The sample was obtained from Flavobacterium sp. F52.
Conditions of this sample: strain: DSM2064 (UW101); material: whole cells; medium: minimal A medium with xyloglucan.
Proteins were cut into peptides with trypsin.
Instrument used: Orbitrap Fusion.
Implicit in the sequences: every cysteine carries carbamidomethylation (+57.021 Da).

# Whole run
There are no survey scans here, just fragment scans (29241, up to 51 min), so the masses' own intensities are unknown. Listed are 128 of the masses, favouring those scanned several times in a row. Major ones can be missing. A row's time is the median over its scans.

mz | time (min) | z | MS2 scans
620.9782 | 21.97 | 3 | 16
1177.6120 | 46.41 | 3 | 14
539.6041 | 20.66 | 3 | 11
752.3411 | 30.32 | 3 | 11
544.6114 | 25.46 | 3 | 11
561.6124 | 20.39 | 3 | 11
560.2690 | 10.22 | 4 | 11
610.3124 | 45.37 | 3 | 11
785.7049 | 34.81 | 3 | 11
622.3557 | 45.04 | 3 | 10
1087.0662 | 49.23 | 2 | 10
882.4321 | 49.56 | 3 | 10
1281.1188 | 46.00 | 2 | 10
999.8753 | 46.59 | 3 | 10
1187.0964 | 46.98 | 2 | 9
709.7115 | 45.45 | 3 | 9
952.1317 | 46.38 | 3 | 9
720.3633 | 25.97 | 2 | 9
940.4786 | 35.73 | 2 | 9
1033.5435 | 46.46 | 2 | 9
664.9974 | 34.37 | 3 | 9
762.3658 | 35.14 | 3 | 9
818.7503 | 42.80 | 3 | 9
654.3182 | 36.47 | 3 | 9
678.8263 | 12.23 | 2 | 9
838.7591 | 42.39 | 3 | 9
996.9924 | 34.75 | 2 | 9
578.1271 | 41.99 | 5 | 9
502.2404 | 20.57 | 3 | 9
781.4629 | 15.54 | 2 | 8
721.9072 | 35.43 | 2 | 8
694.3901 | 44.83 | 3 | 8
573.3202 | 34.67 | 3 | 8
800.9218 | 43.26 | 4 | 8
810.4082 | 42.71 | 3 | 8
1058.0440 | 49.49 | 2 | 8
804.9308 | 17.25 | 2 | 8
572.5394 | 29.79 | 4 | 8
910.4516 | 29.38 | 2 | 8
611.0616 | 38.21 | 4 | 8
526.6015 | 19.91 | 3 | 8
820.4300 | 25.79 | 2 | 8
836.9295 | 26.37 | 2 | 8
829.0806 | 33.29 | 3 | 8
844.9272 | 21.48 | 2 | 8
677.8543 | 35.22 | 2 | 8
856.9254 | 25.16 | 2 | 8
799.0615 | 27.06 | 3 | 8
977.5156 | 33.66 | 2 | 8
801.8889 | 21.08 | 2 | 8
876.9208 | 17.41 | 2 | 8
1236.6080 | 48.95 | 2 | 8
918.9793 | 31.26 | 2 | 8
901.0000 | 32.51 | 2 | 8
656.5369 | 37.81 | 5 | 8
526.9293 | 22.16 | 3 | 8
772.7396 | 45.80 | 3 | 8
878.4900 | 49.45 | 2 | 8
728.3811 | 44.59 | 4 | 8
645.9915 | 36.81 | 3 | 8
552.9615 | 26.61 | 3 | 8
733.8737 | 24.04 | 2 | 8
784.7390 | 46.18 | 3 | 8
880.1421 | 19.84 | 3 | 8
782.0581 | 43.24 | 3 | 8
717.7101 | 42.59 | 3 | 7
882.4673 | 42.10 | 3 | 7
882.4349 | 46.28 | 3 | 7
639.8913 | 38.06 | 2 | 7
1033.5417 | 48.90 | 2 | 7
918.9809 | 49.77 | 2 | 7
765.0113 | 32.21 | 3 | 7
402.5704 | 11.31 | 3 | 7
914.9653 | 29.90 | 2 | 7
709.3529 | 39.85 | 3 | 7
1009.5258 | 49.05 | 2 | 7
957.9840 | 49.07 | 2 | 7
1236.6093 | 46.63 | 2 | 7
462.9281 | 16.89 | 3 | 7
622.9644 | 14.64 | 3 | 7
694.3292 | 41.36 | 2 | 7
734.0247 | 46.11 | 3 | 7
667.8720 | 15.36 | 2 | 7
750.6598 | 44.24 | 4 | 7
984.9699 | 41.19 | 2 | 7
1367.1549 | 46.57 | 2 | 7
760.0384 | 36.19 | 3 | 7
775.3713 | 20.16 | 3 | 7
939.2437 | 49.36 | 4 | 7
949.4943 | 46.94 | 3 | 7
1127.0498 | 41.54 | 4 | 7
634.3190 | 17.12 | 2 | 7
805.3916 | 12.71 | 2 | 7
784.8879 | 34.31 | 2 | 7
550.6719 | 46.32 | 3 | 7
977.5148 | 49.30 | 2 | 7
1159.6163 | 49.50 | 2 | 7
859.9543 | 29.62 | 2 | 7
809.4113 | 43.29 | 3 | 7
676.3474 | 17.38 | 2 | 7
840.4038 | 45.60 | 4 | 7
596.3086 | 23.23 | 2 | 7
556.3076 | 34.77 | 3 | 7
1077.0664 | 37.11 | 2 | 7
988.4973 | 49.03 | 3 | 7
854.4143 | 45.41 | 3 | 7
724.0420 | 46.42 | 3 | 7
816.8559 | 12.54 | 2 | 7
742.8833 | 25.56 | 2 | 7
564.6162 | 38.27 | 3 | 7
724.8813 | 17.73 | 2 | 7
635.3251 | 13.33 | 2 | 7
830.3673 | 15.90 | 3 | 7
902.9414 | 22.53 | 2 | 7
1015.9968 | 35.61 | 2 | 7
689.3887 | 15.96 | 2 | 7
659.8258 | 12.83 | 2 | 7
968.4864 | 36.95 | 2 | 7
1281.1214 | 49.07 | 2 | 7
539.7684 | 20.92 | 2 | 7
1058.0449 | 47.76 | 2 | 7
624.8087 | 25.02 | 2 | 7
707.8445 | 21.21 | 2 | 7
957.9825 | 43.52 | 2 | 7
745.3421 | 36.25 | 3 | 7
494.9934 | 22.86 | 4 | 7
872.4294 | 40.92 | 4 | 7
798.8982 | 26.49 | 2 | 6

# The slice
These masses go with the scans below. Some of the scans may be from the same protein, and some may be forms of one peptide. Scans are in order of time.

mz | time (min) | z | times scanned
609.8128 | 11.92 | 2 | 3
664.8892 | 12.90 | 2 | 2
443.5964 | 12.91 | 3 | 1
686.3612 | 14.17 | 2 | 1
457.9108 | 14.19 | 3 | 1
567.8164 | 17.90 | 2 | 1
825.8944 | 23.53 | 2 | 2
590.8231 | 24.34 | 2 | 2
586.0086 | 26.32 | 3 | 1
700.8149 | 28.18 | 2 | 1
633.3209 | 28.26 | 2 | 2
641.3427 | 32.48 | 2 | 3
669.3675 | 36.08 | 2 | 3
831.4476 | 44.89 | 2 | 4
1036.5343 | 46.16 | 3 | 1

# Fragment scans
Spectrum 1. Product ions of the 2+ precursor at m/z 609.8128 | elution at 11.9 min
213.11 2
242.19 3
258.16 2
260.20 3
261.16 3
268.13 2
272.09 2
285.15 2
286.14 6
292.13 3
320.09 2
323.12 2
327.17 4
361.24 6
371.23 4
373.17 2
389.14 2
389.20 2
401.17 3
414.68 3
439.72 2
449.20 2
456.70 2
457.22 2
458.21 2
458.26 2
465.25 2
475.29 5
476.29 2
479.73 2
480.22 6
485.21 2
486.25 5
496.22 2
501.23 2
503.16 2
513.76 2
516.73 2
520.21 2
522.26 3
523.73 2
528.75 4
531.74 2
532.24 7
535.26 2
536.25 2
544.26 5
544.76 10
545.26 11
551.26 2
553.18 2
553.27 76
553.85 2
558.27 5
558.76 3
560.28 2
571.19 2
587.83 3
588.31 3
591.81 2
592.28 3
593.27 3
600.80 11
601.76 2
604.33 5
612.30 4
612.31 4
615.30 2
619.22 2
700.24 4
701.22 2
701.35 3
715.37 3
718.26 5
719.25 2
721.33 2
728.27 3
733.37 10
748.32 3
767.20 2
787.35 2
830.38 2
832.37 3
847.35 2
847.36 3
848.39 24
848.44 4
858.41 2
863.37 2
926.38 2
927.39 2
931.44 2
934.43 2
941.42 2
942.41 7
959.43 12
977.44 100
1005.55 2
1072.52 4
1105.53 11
Labelled peaks: y2 260.20; y3 361.24; y4 475.29; y5 604.33; y6 733.37; y7 848.39; y8 977.44; y9 1105.53; y9^2 553.27; b2 242.19; b3 371.23; b4 486.25; b5 615.30; b8 959.43; b8^2 480.22; b9 1072.52; y4-NH3 458.26; y6-H2O 715.37; y7-H2O 830.38; y9-H2O^2 544.26; y9-NH3^2 544.76; b8-H2O 941.42; b8-NH3 942.41; precursor-H2O^2 600.80; int. KED 373.17; int. EDEE 503.16; y9-NH3^2 iso1 545.26
Suggested sequence: IKEDEENTLK 0.99

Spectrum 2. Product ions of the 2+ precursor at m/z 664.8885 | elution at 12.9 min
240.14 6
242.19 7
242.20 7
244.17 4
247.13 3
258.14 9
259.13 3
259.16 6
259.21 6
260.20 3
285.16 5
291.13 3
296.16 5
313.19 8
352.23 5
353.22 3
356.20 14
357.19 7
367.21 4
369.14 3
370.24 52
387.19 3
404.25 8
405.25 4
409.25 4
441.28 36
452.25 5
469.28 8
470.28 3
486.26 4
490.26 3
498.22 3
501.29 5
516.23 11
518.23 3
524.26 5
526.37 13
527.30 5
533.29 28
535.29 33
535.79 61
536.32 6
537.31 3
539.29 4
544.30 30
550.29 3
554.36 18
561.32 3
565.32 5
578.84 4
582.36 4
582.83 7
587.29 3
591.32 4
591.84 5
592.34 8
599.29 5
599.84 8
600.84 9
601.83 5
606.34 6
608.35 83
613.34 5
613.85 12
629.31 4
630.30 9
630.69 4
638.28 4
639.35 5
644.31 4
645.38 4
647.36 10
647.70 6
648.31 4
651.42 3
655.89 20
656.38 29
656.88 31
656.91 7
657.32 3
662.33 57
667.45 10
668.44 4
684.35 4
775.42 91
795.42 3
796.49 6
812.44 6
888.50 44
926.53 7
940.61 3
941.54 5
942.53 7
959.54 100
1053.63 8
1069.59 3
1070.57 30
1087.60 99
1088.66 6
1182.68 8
Labelled peaks: y3 404.25; y4 533.29; y5 662.33; y6 775.42; y7 888.50; y8 959.54; y9 1087.60; y9^2 544.30; y10^2 608.35; b3 370.24; b4 441.28; b5 554.36; b6 667.45; b7 796.49; b9 1053.63; b10 1182.68; b10^2 591.84; y2-H2O 258.14; y5-H2O 644.31; y8-H2O 941.54; y9-H2O 1069.59; y9-NH3 1070.57; y9-H2O^2 535.29; y9-NH3^2 535.79; y10-NH3^2 599.84; b3-H2O 352.23; b3-NH3 353.22; b10-H2O^2 582.83; a5 526.37; precursor-H2O^2 655.89; precursor-NH3^2 656.38; int. EEK 387.19; int. EEKE 516.23
Suggested sequence: LKQAILEEKEK 0.99

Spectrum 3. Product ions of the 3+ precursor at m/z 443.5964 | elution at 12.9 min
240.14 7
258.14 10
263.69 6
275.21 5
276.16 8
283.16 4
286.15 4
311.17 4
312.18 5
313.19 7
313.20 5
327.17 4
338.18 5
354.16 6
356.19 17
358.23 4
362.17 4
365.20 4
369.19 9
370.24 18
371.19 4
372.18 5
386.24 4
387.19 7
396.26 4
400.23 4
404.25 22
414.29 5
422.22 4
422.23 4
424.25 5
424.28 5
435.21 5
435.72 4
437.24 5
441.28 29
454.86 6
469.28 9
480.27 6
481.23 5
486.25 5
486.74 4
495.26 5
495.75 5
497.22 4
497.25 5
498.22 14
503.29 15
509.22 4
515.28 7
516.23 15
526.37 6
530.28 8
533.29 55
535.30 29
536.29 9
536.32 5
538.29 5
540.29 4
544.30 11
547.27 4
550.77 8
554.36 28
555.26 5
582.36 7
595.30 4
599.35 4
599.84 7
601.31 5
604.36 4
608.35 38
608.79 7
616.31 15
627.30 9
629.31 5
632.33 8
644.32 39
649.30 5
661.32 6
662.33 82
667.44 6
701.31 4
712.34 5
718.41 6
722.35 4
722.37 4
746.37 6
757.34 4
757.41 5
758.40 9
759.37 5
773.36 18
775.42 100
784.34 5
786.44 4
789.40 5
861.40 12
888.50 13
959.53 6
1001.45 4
The same neutral mass as scan 2, in a different charge state and at about the same time. Shared peaks include scan 2's y3, y4, y5, y6, y7, y8, y9^2 and y10^2.
Labelled peaks: y2 276.16; y3 404.25; y4 533.29; y5 662.33; y6 775.42; y7 888.50; y8 959.53; y8^2 480.27; y9^2 544.30; y10^2 608.35; b3 370.24; b4 441.28; b5 554.36; b6 667.44; y2-H2O 258.14; y3-H2O 386.24; y4-H2O 515.28; y5-H2O 644.32; y6-H2O 757.41; y9-H2O^2 535.30; y10-H2O^2 599.35; y10-NH3^2 599.84; b4-NH3 424.25; int. QAI 313.19; int. LEE 372.18; int. EEK 387.19; int. EEKE 516.23
Suggested sequence: LKQAILEEKEK 0.99

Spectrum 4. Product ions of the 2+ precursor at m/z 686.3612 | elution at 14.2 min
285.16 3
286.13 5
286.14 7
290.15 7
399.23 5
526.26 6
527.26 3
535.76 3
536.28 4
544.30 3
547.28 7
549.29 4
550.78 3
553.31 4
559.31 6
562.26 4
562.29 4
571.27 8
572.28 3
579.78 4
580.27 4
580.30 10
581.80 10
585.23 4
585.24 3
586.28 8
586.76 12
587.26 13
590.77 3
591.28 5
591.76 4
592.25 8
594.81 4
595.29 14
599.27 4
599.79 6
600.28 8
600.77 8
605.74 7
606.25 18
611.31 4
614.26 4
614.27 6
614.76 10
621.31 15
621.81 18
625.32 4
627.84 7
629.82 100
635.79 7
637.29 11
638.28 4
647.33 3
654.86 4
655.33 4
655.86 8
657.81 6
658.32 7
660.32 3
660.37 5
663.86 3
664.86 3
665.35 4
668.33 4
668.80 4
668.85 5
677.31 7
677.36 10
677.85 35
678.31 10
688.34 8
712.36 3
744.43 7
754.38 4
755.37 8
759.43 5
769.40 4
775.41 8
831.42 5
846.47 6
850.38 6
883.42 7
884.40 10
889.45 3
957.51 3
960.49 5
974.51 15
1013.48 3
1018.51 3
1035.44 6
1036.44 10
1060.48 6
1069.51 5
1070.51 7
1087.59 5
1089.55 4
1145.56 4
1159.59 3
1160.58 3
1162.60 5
Labelled peaks: y2 290.15; y4 547.28; y5 660.37; y6 759.43; y7 846.47; y11^2 629.82; b5 526.26; b7 712.36; y10-H2O^2 572.28; y11-NH3^2 621.31; b6-H2O 595.29; precursor-H2O^2 677.36; precursor-NH3^2 677.85; int. PSNNSV 599.27; y11-NH3^2 iso1 621.81
Suggested sequence: IPSNNSVIKEDR 0.99

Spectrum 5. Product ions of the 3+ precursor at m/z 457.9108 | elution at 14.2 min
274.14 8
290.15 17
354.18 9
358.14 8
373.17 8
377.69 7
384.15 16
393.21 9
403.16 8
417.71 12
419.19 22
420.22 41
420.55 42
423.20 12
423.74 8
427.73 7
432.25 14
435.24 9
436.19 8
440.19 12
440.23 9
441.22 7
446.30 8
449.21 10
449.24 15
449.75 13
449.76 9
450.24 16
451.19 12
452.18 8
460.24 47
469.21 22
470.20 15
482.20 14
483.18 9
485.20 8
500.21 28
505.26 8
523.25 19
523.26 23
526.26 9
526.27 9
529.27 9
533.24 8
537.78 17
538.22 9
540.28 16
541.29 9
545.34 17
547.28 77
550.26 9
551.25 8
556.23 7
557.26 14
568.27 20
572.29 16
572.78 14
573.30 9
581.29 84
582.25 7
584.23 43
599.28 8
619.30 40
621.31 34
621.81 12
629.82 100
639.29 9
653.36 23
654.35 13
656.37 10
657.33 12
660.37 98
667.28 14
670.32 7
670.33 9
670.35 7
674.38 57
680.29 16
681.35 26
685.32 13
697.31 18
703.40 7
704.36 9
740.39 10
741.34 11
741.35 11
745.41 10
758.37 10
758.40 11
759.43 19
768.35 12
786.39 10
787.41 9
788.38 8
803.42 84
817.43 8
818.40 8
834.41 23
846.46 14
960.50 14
The same neutral mass as scan 4, at another charge and at about the same time. The peaks in common include that scan's b5, y2, y4, y5, y6, y7 and y11^2.
Labelled peaks: y2 290.15; y3 419.19; y4 547.28; y4^2 274.14; y5 660.37; y6 759.43; y7 846.46; y7^2 423.74; y9^2 537.78; y10^2 581.29; y11^2 629.82; y11^3 420.22; b5 526.26; y4-H2O 529.27; y10-H2O^2 572.29; y10-NH3^2 572.78; y11-NH3^2 621.31; int. KED 373.17; int. PSNNS 500.21; int. PSNNSV 599.28; y11^3 iso1 420.55
Suggested sequence: IPSNNSVIKEDR 0.99

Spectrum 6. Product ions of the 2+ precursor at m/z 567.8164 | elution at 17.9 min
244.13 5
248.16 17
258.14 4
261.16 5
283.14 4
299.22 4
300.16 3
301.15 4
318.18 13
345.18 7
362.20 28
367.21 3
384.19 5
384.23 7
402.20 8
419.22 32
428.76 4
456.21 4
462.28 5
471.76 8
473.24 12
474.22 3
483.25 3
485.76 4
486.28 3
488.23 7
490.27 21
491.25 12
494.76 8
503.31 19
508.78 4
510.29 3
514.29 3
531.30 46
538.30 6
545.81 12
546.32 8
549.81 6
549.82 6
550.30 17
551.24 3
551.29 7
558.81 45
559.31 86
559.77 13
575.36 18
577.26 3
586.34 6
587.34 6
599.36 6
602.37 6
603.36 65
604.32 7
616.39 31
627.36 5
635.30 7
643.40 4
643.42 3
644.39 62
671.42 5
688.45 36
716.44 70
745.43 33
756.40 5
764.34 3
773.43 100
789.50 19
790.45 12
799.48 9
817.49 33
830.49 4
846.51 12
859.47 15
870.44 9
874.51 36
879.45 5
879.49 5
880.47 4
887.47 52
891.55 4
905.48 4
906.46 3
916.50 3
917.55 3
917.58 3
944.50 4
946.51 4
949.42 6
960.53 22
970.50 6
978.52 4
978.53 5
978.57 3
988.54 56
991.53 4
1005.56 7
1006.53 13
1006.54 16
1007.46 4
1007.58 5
Labelled peaks: y2 248.16; y3 362.20; y4 491.25; y5 604.32; y8 879.45; y9 978.52; b4 384.23; b5 531.30; b6 644.39; b7 773.43; b8 887.47; b9^2 494.76; y3-NH3 345.18; y4-NH3 474.22; b4-NH3 367.21; b6-NH3 627.36; b7-NH3 756.40; b8-NH3 870.44; b9-H2O 970.50; b9-H2O^2 485.76; a3 299.22; a5 503.31; a6 616.39; a7 745.43; a8 859.47; precursor-H2O^2 558.81
Suggested sequence: RVAGFLENTK 0.99
Probable second peptide in the scan: IAGQEFPDEK (2+, m/z 567.28): y4 488.23; y5 635.30; y6 764.34; y8 949.42

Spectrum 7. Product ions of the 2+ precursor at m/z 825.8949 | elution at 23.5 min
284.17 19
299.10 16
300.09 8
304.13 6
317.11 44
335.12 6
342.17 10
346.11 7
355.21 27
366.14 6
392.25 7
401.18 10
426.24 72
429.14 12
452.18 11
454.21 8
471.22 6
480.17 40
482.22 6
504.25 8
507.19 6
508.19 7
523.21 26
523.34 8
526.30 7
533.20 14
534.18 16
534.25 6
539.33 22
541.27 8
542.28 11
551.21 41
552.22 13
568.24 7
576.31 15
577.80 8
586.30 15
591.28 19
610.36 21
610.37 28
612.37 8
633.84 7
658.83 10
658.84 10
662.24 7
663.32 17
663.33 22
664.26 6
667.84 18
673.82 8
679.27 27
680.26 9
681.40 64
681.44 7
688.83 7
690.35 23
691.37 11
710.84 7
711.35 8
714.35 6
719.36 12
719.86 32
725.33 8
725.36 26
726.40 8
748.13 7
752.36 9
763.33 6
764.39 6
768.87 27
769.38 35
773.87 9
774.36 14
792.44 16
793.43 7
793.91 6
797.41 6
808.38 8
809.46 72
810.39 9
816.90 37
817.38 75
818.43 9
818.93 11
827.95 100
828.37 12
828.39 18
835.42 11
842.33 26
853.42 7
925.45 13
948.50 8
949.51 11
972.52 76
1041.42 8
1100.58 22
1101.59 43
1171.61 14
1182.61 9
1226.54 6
Labelled peaks: y2 284.17; y3 355.21; y4 426.24; y5 539.33; y6 610.37; y7 681.40; y8 809.46; y9 972.52; y10 1100.58; y11 1171.61; y11^2 586.30; y12^2 667.84; y13^2 725.36; y14^2 768.87; b3 317.11; b4 480.17; b5 551.21; b6 679.27; b7 842.33; b9 1041.42; y8-NH3 792.44; y10-NH3^2 542.28; y11-NH3^2 577.80; b3-H2O 299.10; b3-NH3 300.09; b5-H2O 533.20; b5-NH3 534.18; b6-NH3 662.24; a4 452.18; a5 523.21; precursor-H2O^2 816.90; precursor-NH3^2 817.38; y14^2 iso1 769.38
Suggested sequence: NSDYAQYQAAIAAHK 0.99
Probable second peptide in the scan: VILQGNTAYVSGTGNR (2+, m/z 825.43): y5 504.25; y6 591.28; y7 690.35; y8 853.42

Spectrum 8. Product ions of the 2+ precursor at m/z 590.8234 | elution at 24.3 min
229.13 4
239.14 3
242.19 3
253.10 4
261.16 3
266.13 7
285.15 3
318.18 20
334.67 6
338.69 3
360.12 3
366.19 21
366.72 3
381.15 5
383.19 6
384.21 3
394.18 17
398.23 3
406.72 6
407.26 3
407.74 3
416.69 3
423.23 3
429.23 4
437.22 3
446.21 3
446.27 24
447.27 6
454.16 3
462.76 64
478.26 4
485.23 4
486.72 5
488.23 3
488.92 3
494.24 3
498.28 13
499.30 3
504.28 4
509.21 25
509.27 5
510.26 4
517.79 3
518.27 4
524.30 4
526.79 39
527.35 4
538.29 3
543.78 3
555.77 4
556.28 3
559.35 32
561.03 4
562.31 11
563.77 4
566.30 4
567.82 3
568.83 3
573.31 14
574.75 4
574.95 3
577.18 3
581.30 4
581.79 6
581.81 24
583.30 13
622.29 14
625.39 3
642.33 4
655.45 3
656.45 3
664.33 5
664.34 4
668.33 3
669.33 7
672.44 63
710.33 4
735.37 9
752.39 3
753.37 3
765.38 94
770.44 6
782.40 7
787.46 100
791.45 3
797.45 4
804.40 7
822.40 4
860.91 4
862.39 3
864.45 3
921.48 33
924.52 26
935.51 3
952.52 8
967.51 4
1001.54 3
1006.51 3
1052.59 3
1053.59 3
Labelled peaks: y4 446.27; y5 559.35; y6 672.44; y7 787.46; y8 924.52; y8^2 462.76; y9^2 498.28; y10 1052.59; y10^2 526.79; y11^2 562.31; b5 394.18; b6 509.21; b7 622.29; b8 735.37; b9 822.40; y2-NH3 229.13; y7-NH3 770.44; y10-H2O^2 517.79; b9-H2O 804.40; a5 366.19; precursor-H2O^2 581.81; int. GAH 266.13; int. GAHD 381.15; int. DILS 429.23; y10 iso1 1053.59
Suggested sequence: GAGAHDILSIAR 0.99
Probable second peptide in the scan: FLGVPSYKDR (2+, m/z 591.32): b2 261.16; b3 318.18; y5 668.33; y6 765.38; y7 864.45; y8 921.48

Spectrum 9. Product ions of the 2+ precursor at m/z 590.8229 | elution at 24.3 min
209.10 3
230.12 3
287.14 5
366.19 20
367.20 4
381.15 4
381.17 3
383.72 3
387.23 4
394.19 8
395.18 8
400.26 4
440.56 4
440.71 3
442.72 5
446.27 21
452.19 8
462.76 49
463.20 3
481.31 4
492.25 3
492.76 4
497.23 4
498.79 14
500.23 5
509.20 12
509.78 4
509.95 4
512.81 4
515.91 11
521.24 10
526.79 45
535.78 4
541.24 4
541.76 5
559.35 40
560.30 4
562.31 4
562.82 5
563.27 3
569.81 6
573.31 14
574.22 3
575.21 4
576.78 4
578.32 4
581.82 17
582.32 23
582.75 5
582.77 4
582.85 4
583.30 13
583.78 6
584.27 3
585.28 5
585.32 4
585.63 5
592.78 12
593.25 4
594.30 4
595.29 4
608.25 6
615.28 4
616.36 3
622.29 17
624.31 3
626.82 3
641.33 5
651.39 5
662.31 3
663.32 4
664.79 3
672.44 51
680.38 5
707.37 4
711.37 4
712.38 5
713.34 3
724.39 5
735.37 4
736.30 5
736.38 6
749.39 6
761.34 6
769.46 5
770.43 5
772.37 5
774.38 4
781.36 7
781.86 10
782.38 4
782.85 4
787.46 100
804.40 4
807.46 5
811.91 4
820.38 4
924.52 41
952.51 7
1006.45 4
The same precursor as scan 8 and at about the same time. Recurring here: scan 8's y4, y5, y6, y7, y8, y8^2, y10^2 and y11^2.
Labelled peaks: y4 446.27; y5 559.35; y6 672.44; y7 787.46; y8 924.52; y8^2 462.76; y10^2 526.79; y11^2 562.31; b5 394.19; b6 509.20; b7 622.29; b8 735.37; y7-H2O 769.46; y7-NH3 770.43; b9-H2O 804.40; a5 366.19; a7 594.30; a8 707.37; precursor-H2O^2 581.82; int. AH 209.10; int. GAHD 381.15; precursor-H2O^2 iso1 582.32
Suggested sequence: GAGAHDILSIAR 0.99

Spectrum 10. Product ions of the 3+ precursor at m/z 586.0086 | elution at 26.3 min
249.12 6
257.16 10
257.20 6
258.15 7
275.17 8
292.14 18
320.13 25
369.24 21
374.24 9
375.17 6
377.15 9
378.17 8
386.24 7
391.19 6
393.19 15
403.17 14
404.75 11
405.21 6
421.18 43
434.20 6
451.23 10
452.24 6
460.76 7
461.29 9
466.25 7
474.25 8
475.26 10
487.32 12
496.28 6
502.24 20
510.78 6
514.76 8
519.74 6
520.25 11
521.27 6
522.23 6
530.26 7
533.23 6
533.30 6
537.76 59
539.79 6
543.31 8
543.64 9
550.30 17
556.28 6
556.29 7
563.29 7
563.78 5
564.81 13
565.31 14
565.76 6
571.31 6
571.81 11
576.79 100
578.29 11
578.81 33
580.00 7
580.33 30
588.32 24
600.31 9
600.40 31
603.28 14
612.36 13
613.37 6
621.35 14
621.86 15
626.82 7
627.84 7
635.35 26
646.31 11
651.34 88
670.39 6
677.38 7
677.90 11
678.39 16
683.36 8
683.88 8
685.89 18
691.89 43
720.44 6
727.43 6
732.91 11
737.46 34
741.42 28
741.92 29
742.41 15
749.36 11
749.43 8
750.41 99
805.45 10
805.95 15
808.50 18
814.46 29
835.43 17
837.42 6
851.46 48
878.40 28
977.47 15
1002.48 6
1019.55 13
Labelled peaks: y2 275.17; y3 374.24; y4 487.32; y5 600.40; y6 737.46; y6^2 369.24; y7 808.50; y7^2 404.75; y8^2 461.29; y11^2 612.36; y12^2 685.89; y13^2 750.41; y14^2 814.46; y14^3 543.31; b2 257.20; b3 386.24; b4 533.30; b7 835.43; b9 1019.55; b10^2 578.81; b11^2 635.35; b12^2 691.89; b13^2 741.42; b14^2 805.45; y2-H2O 257.16; y2-NH3 258.15; y6-NH3 720.44; y12-NH3^2 677.38; y14-NH3^2 805.95; b8-NH3^2 466.25; b13-NH3^2 732.91; precursor-H2O^3 580.00; precursor-NH3^3 580.33; int. EFT 378.17; y14^3 iso1 543.64; b13^2 iso1 741.92
Suggested sequence: KKEFTSNLAHLLVQK 0.99

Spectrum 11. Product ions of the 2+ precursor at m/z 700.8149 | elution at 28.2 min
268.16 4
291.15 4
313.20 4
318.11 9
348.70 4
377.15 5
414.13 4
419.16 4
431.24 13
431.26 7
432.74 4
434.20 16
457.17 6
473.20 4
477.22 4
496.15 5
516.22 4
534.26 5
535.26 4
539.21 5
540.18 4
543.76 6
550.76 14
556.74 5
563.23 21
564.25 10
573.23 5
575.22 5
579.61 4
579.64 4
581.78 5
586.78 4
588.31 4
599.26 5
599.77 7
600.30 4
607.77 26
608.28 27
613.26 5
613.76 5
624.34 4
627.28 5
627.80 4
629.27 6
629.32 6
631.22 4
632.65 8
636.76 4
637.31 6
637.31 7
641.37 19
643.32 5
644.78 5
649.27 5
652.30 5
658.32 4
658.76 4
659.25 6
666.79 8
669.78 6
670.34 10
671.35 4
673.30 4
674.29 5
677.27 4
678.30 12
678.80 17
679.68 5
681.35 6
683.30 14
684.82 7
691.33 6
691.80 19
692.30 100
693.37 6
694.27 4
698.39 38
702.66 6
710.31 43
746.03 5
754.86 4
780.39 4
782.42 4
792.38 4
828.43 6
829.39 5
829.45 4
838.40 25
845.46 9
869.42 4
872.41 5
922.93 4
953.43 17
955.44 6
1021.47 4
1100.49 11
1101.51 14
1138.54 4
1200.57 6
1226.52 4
Labelled peaks: y4 434.20; y6 710.31; y8 953.43; y8^2 477.22; y9 1100.49; y9^2 550.76; y10^2 607.77; b4 563.23; b5 691.33; b6 838.40; b10 1226.52; b10^2 613.76; y10-NH3^2 599.26; b5-H2O 673.30; b5-NH3 674.29; precursor-H2O^2 691.80; precursor-NH3^2 692.30; int. NFD 377.15; y10-NH3^2 iso1 599.77; y10^2 iso1 608.28
Suggested sequence: WNFDKFEGSDR 0.99

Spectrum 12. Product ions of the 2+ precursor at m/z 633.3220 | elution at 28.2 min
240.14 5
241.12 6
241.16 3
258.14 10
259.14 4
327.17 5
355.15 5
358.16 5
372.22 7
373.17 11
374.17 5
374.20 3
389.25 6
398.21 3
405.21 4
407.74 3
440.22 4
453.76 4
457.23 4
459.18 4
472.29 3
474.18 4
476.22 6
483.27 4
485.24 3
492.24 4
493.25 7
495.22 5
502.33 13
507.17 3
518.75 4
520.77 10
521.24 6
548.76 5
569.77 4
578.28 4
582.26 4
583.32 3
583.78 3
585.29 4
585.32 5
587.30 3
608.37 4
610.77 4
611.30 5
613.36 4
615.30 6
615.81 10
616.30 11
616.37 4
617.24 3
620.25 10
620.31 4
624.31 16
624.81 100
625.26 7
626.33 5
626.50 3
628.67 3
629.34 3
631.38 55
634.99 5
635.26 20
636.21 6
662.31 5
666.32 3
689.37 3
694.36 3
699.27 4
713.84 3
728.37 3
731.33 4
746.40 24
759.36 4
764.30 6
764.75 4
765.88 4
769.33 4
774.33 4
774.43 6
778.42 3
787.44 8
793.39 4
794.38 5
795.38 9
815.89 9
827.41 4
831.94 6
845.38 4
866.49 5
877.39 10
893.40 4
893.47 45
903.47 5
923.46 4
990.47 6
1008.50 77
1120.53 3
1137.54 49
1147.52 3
Labelled peaks: y3 389.25; y4 502.33; y5 631.38; y6 746.40; y7 893.47; y8 1008.50; y9 1137.54; b2 258.14; b3 373.17; b5 635.26; b6 764.30; b7 877.39; b8 990.47; y2-NH3 259.14; y3-NH3 372.22; y5-H2O 613.36; y9-NH3 1120.53; b2-H2O 240.14; b2-NH3 241.12; precursor-H2O^2 624.31; precursor-NH3^2 624.81; int. EDFD 507.17
Suggested sequence: KEDFDELLTR 0.99

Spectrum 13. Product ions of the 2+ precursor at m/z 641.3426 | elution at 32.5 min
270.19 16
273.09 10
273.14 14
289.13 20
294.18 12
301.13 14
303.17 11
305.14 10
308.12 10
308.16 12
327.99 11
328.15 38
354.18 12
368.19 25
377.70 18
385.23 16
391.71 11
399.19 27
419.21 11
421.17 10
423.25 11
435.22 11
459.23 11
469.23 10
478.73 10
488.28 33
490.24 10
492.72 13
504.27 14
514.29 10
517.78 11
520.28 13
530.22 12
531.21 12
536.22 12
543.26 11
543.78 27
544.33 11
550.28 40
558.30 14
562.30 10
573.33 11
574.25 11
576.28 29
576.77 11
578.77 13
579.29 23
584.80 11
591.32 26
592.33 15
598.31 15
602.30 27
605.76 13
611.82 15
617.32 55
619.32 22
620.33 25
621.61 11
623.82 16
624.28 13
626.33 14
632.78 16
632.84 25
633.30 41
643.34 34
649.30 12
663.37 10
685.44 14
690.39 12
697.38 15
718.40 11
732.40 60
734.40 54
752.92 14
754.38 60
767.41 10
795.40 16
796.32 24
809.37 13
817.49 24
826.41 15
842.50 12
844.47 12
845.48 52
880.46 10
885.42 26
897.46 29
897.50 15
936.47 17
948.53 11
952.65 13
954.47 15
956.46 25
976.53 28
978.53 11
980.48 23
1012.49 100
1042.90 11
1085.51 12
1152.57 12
Labelled peaks: y4 550.28; y5 663.37; y6 734.40; y7 897.46; y8 1012.49; y9^2 584.80; b2 270.19; b3 385.23; b5 619.32; b6 732.40; b7 845.48; b7^2 423.25; b8 976.53; y2-NH3 289.13; y9-NH3^2 576.28; b3-NH3 368.19; b5-NH3 602.30; a7 817.49; a8 948.53; precursor-NH3^2 632.84
Suggested sequence: LRDYAILMMR 0.99

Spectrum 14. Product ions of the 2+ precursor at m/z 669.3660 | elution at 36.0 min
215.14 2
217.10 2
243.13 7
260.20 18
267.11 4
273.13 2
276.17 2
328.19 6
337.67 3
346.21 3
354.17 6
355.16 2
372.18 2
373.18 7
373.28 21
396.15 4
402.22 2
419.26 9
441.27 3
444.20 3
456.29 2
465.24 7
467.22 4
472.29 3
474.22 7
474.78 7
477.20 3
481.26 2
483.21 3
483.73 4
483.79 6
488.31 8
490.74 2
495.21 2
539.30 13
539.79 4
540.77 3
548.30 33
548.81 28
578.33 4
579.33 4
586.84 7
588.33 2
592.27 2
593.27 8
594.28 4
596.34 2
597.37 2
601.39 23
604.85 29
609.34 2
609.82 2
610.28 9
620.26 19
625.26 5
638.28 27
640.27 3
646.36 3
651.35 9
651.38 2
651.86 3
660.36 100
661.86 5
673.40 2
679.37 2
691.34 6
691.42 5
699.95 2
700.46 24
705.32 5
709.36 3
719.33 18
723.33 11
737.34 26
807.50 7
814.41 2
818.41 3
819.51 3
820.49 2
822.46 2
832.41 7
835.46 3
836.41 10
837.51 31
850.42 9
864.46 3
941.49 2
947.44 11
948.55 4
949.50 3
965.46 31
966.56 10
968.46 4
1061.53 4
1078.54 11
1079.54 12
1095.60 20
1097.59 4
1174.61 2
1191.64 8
Labelled peaks: y2 260.20; y3 373.28; y4 488.31; y5 601.39; y6 700.46; y7 837.51; y7^2 419.26; y8 966.56; y8^2 483.79; y9 1095.60; y9^2 548.30; y10^2 604.85; b2 243.13; b3 372.18; b5 638.28; b6 737.34; b7 850.42; b8 965.46; b9 1078.54; b10 1191.64; y7-H2O 819.51; y7-NH3 820.49; y8-H2O 948.55; y8-H2O^2 474.78; y9-H2O^2 539.30; y9-NH3^2 539.79; y10-NH3^2 596.34; b3-H2O 354.17; b4-H2O 483.21; b5-H2O 620.26; b6-H2O 719.33; b7-H2O 832.41; b8-H2O 947.44; b8-H2O^2 474.22; a2 215.14; a5 610.28; precursor-H2O^2 660.36; int. EH 267.11; int. VID 328.19; int. EEH 396.15; int. VIDL 441.27; int. HVID 465.24; b9 iso1 1079.54
Suggested sequence: ELEEHVIDLLK 0.99

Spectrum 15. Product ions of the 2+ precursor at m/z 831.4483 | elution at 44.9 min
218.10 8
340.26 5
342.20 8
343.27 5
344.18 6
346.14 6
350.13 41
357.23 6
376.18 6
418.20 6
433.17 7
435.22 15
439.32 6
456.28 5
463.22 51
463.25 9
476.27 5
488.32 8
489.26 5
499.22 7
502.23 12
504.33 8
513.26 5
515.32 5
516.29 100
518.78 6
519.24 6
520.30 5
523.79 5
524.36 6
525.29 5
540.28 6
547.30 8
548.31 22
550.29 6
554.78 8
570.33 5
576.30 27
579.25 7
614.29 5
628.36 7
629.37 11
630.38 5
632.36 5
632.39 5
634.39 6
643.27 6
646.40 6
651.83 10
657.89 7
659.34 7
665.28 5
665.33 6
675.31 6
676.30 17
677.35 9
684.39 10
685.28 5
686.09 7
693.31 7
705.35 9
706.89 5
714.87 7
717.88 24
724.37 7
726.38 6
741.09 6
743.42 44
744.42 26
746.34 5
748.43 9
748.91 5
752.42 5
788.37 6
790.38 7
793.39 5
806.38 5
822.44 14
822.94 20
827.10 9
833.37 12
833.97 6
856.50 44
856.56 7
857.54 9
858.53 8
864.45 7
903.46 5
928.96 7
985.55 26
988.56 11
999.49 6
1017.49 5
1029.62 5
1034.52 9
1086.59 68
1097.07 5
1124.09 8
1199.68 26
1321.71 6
Labelled peaks: y4 516.29; y5 629.37; y6 743.42; y7 856.50; y8 985.55; y9 1086.59; y10 1199.68; b3 350.13; b4 463.22; b5 576.30; b6 677.35; b7 806.38; y6-NH3 726.38; y13-H2O^2 748.91; b6-H2O 659.34; b7-H2O 788.37; a5 548.31; precursor-H2O^2 822.44; precursor-NH3^2 822.94; int. DLL 342.20
Suggested sequence: FSDLLTELNIPFPR 0.99

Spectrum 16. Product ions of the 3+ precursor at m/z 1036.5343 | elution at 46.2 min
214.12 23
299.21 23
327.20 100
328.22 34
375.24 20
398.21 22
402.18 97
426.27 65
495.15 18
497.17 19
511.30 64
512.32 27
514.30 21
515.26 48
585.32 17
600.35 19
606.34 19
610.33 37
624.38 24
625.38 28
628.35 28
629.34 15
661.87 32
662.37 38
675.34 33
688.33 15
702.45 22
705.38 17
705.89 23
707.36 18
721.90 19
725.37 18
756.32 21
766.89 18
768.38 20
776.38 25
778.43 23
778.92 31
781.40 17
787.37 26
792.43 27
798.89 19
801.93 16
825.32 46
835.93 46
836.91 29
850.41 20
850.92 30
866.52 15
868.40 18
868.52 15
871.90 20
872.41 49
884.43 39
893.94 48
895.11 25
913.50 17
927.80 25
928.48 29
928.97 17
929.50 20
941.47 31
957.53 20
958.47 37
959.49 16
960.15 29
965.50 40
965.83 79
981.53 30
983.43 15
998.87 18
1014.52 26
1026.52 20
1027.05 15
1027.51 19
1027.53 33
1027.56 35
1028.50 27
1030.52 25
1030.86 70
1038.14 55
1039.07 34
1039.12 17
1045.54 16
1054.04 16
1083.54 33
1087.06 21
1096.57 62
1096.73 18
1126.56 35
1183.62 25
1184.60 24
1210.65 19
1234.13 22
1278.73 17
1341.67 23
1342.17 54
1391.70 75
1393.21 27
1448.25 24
Labelled peaks: y4 511.30; y5 624.38; y7 866.52; y8 981.53; y9 1096.57; y11^2 661.87; y12^2 705.38; y13^2 778.92; y14^2 835.93; y17^2 1014.52; y19^2 1126.56; y23^2 1341.67; y24^3 927.80; y25^3 965.50; b2 214.12; b3 327.20; b4 426.27; b14^2 776.38; b7-H2O 725.37; b16-H2O^2 884.43; b17-NH3^2 941.47; a3 299.21; precursor-H2O^3 1030.52; precursor-NH3^3 1030.86; y11^2 iso1 662.37; y12^2 iso1 705.89; y25^3 iso1 965.83; y23^2 iso1 1342.17
Suggested sequence: NVIVSETISHIEDNFSLLDDELLHNIK 0.99

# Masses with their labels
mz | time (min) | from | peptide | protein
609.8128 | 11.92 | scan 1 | IKEDEENTLK | -
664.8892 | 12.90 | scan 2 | LKQAILEEKEK | -
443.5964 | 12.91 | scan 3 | LKQAILEEKEK | -
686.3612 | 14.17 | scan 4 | IPSNNSVIKEDR | -
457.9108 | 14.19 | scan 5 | IPSNNSVIKEDR | -
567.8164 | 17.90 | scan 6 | RVAGFLENTK | -
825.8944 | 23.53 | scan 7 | NSDYAQYQAAIAAHK | RND family efflux transporter, MFP subunit (A0ABY0M7T0)
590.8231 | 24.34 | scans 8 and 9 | GAGAHDILSIAR | -
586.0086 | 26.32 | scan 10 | KKEFTSNLAHLLVQK | -
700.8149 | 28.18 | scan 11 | WNFDKFEGSDR | carB
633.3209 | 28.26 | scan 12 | KEDFDELLTR | carB
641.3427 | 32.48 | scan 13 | LRDYAILMMR | carB
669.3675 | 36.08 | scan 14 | ELEEHVIDLLK | carB
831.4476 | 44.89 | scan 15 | FSDLLTELNIPFPR | carB
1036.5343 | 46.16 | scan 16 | NVIVSETISHIEDNFSLLDDELLHNIK | -

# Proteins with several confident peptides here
- Scans 11, 12, 13, 14 and 15: 5 peptides of Carbamoyl-phosphate synthase large chain (carB, A0AAC9D2C9, Flavobacterium anhuiense). These scans cover residues 186-195, 265-274, 363-373, 687-700 and 742-752 of its 951 residues.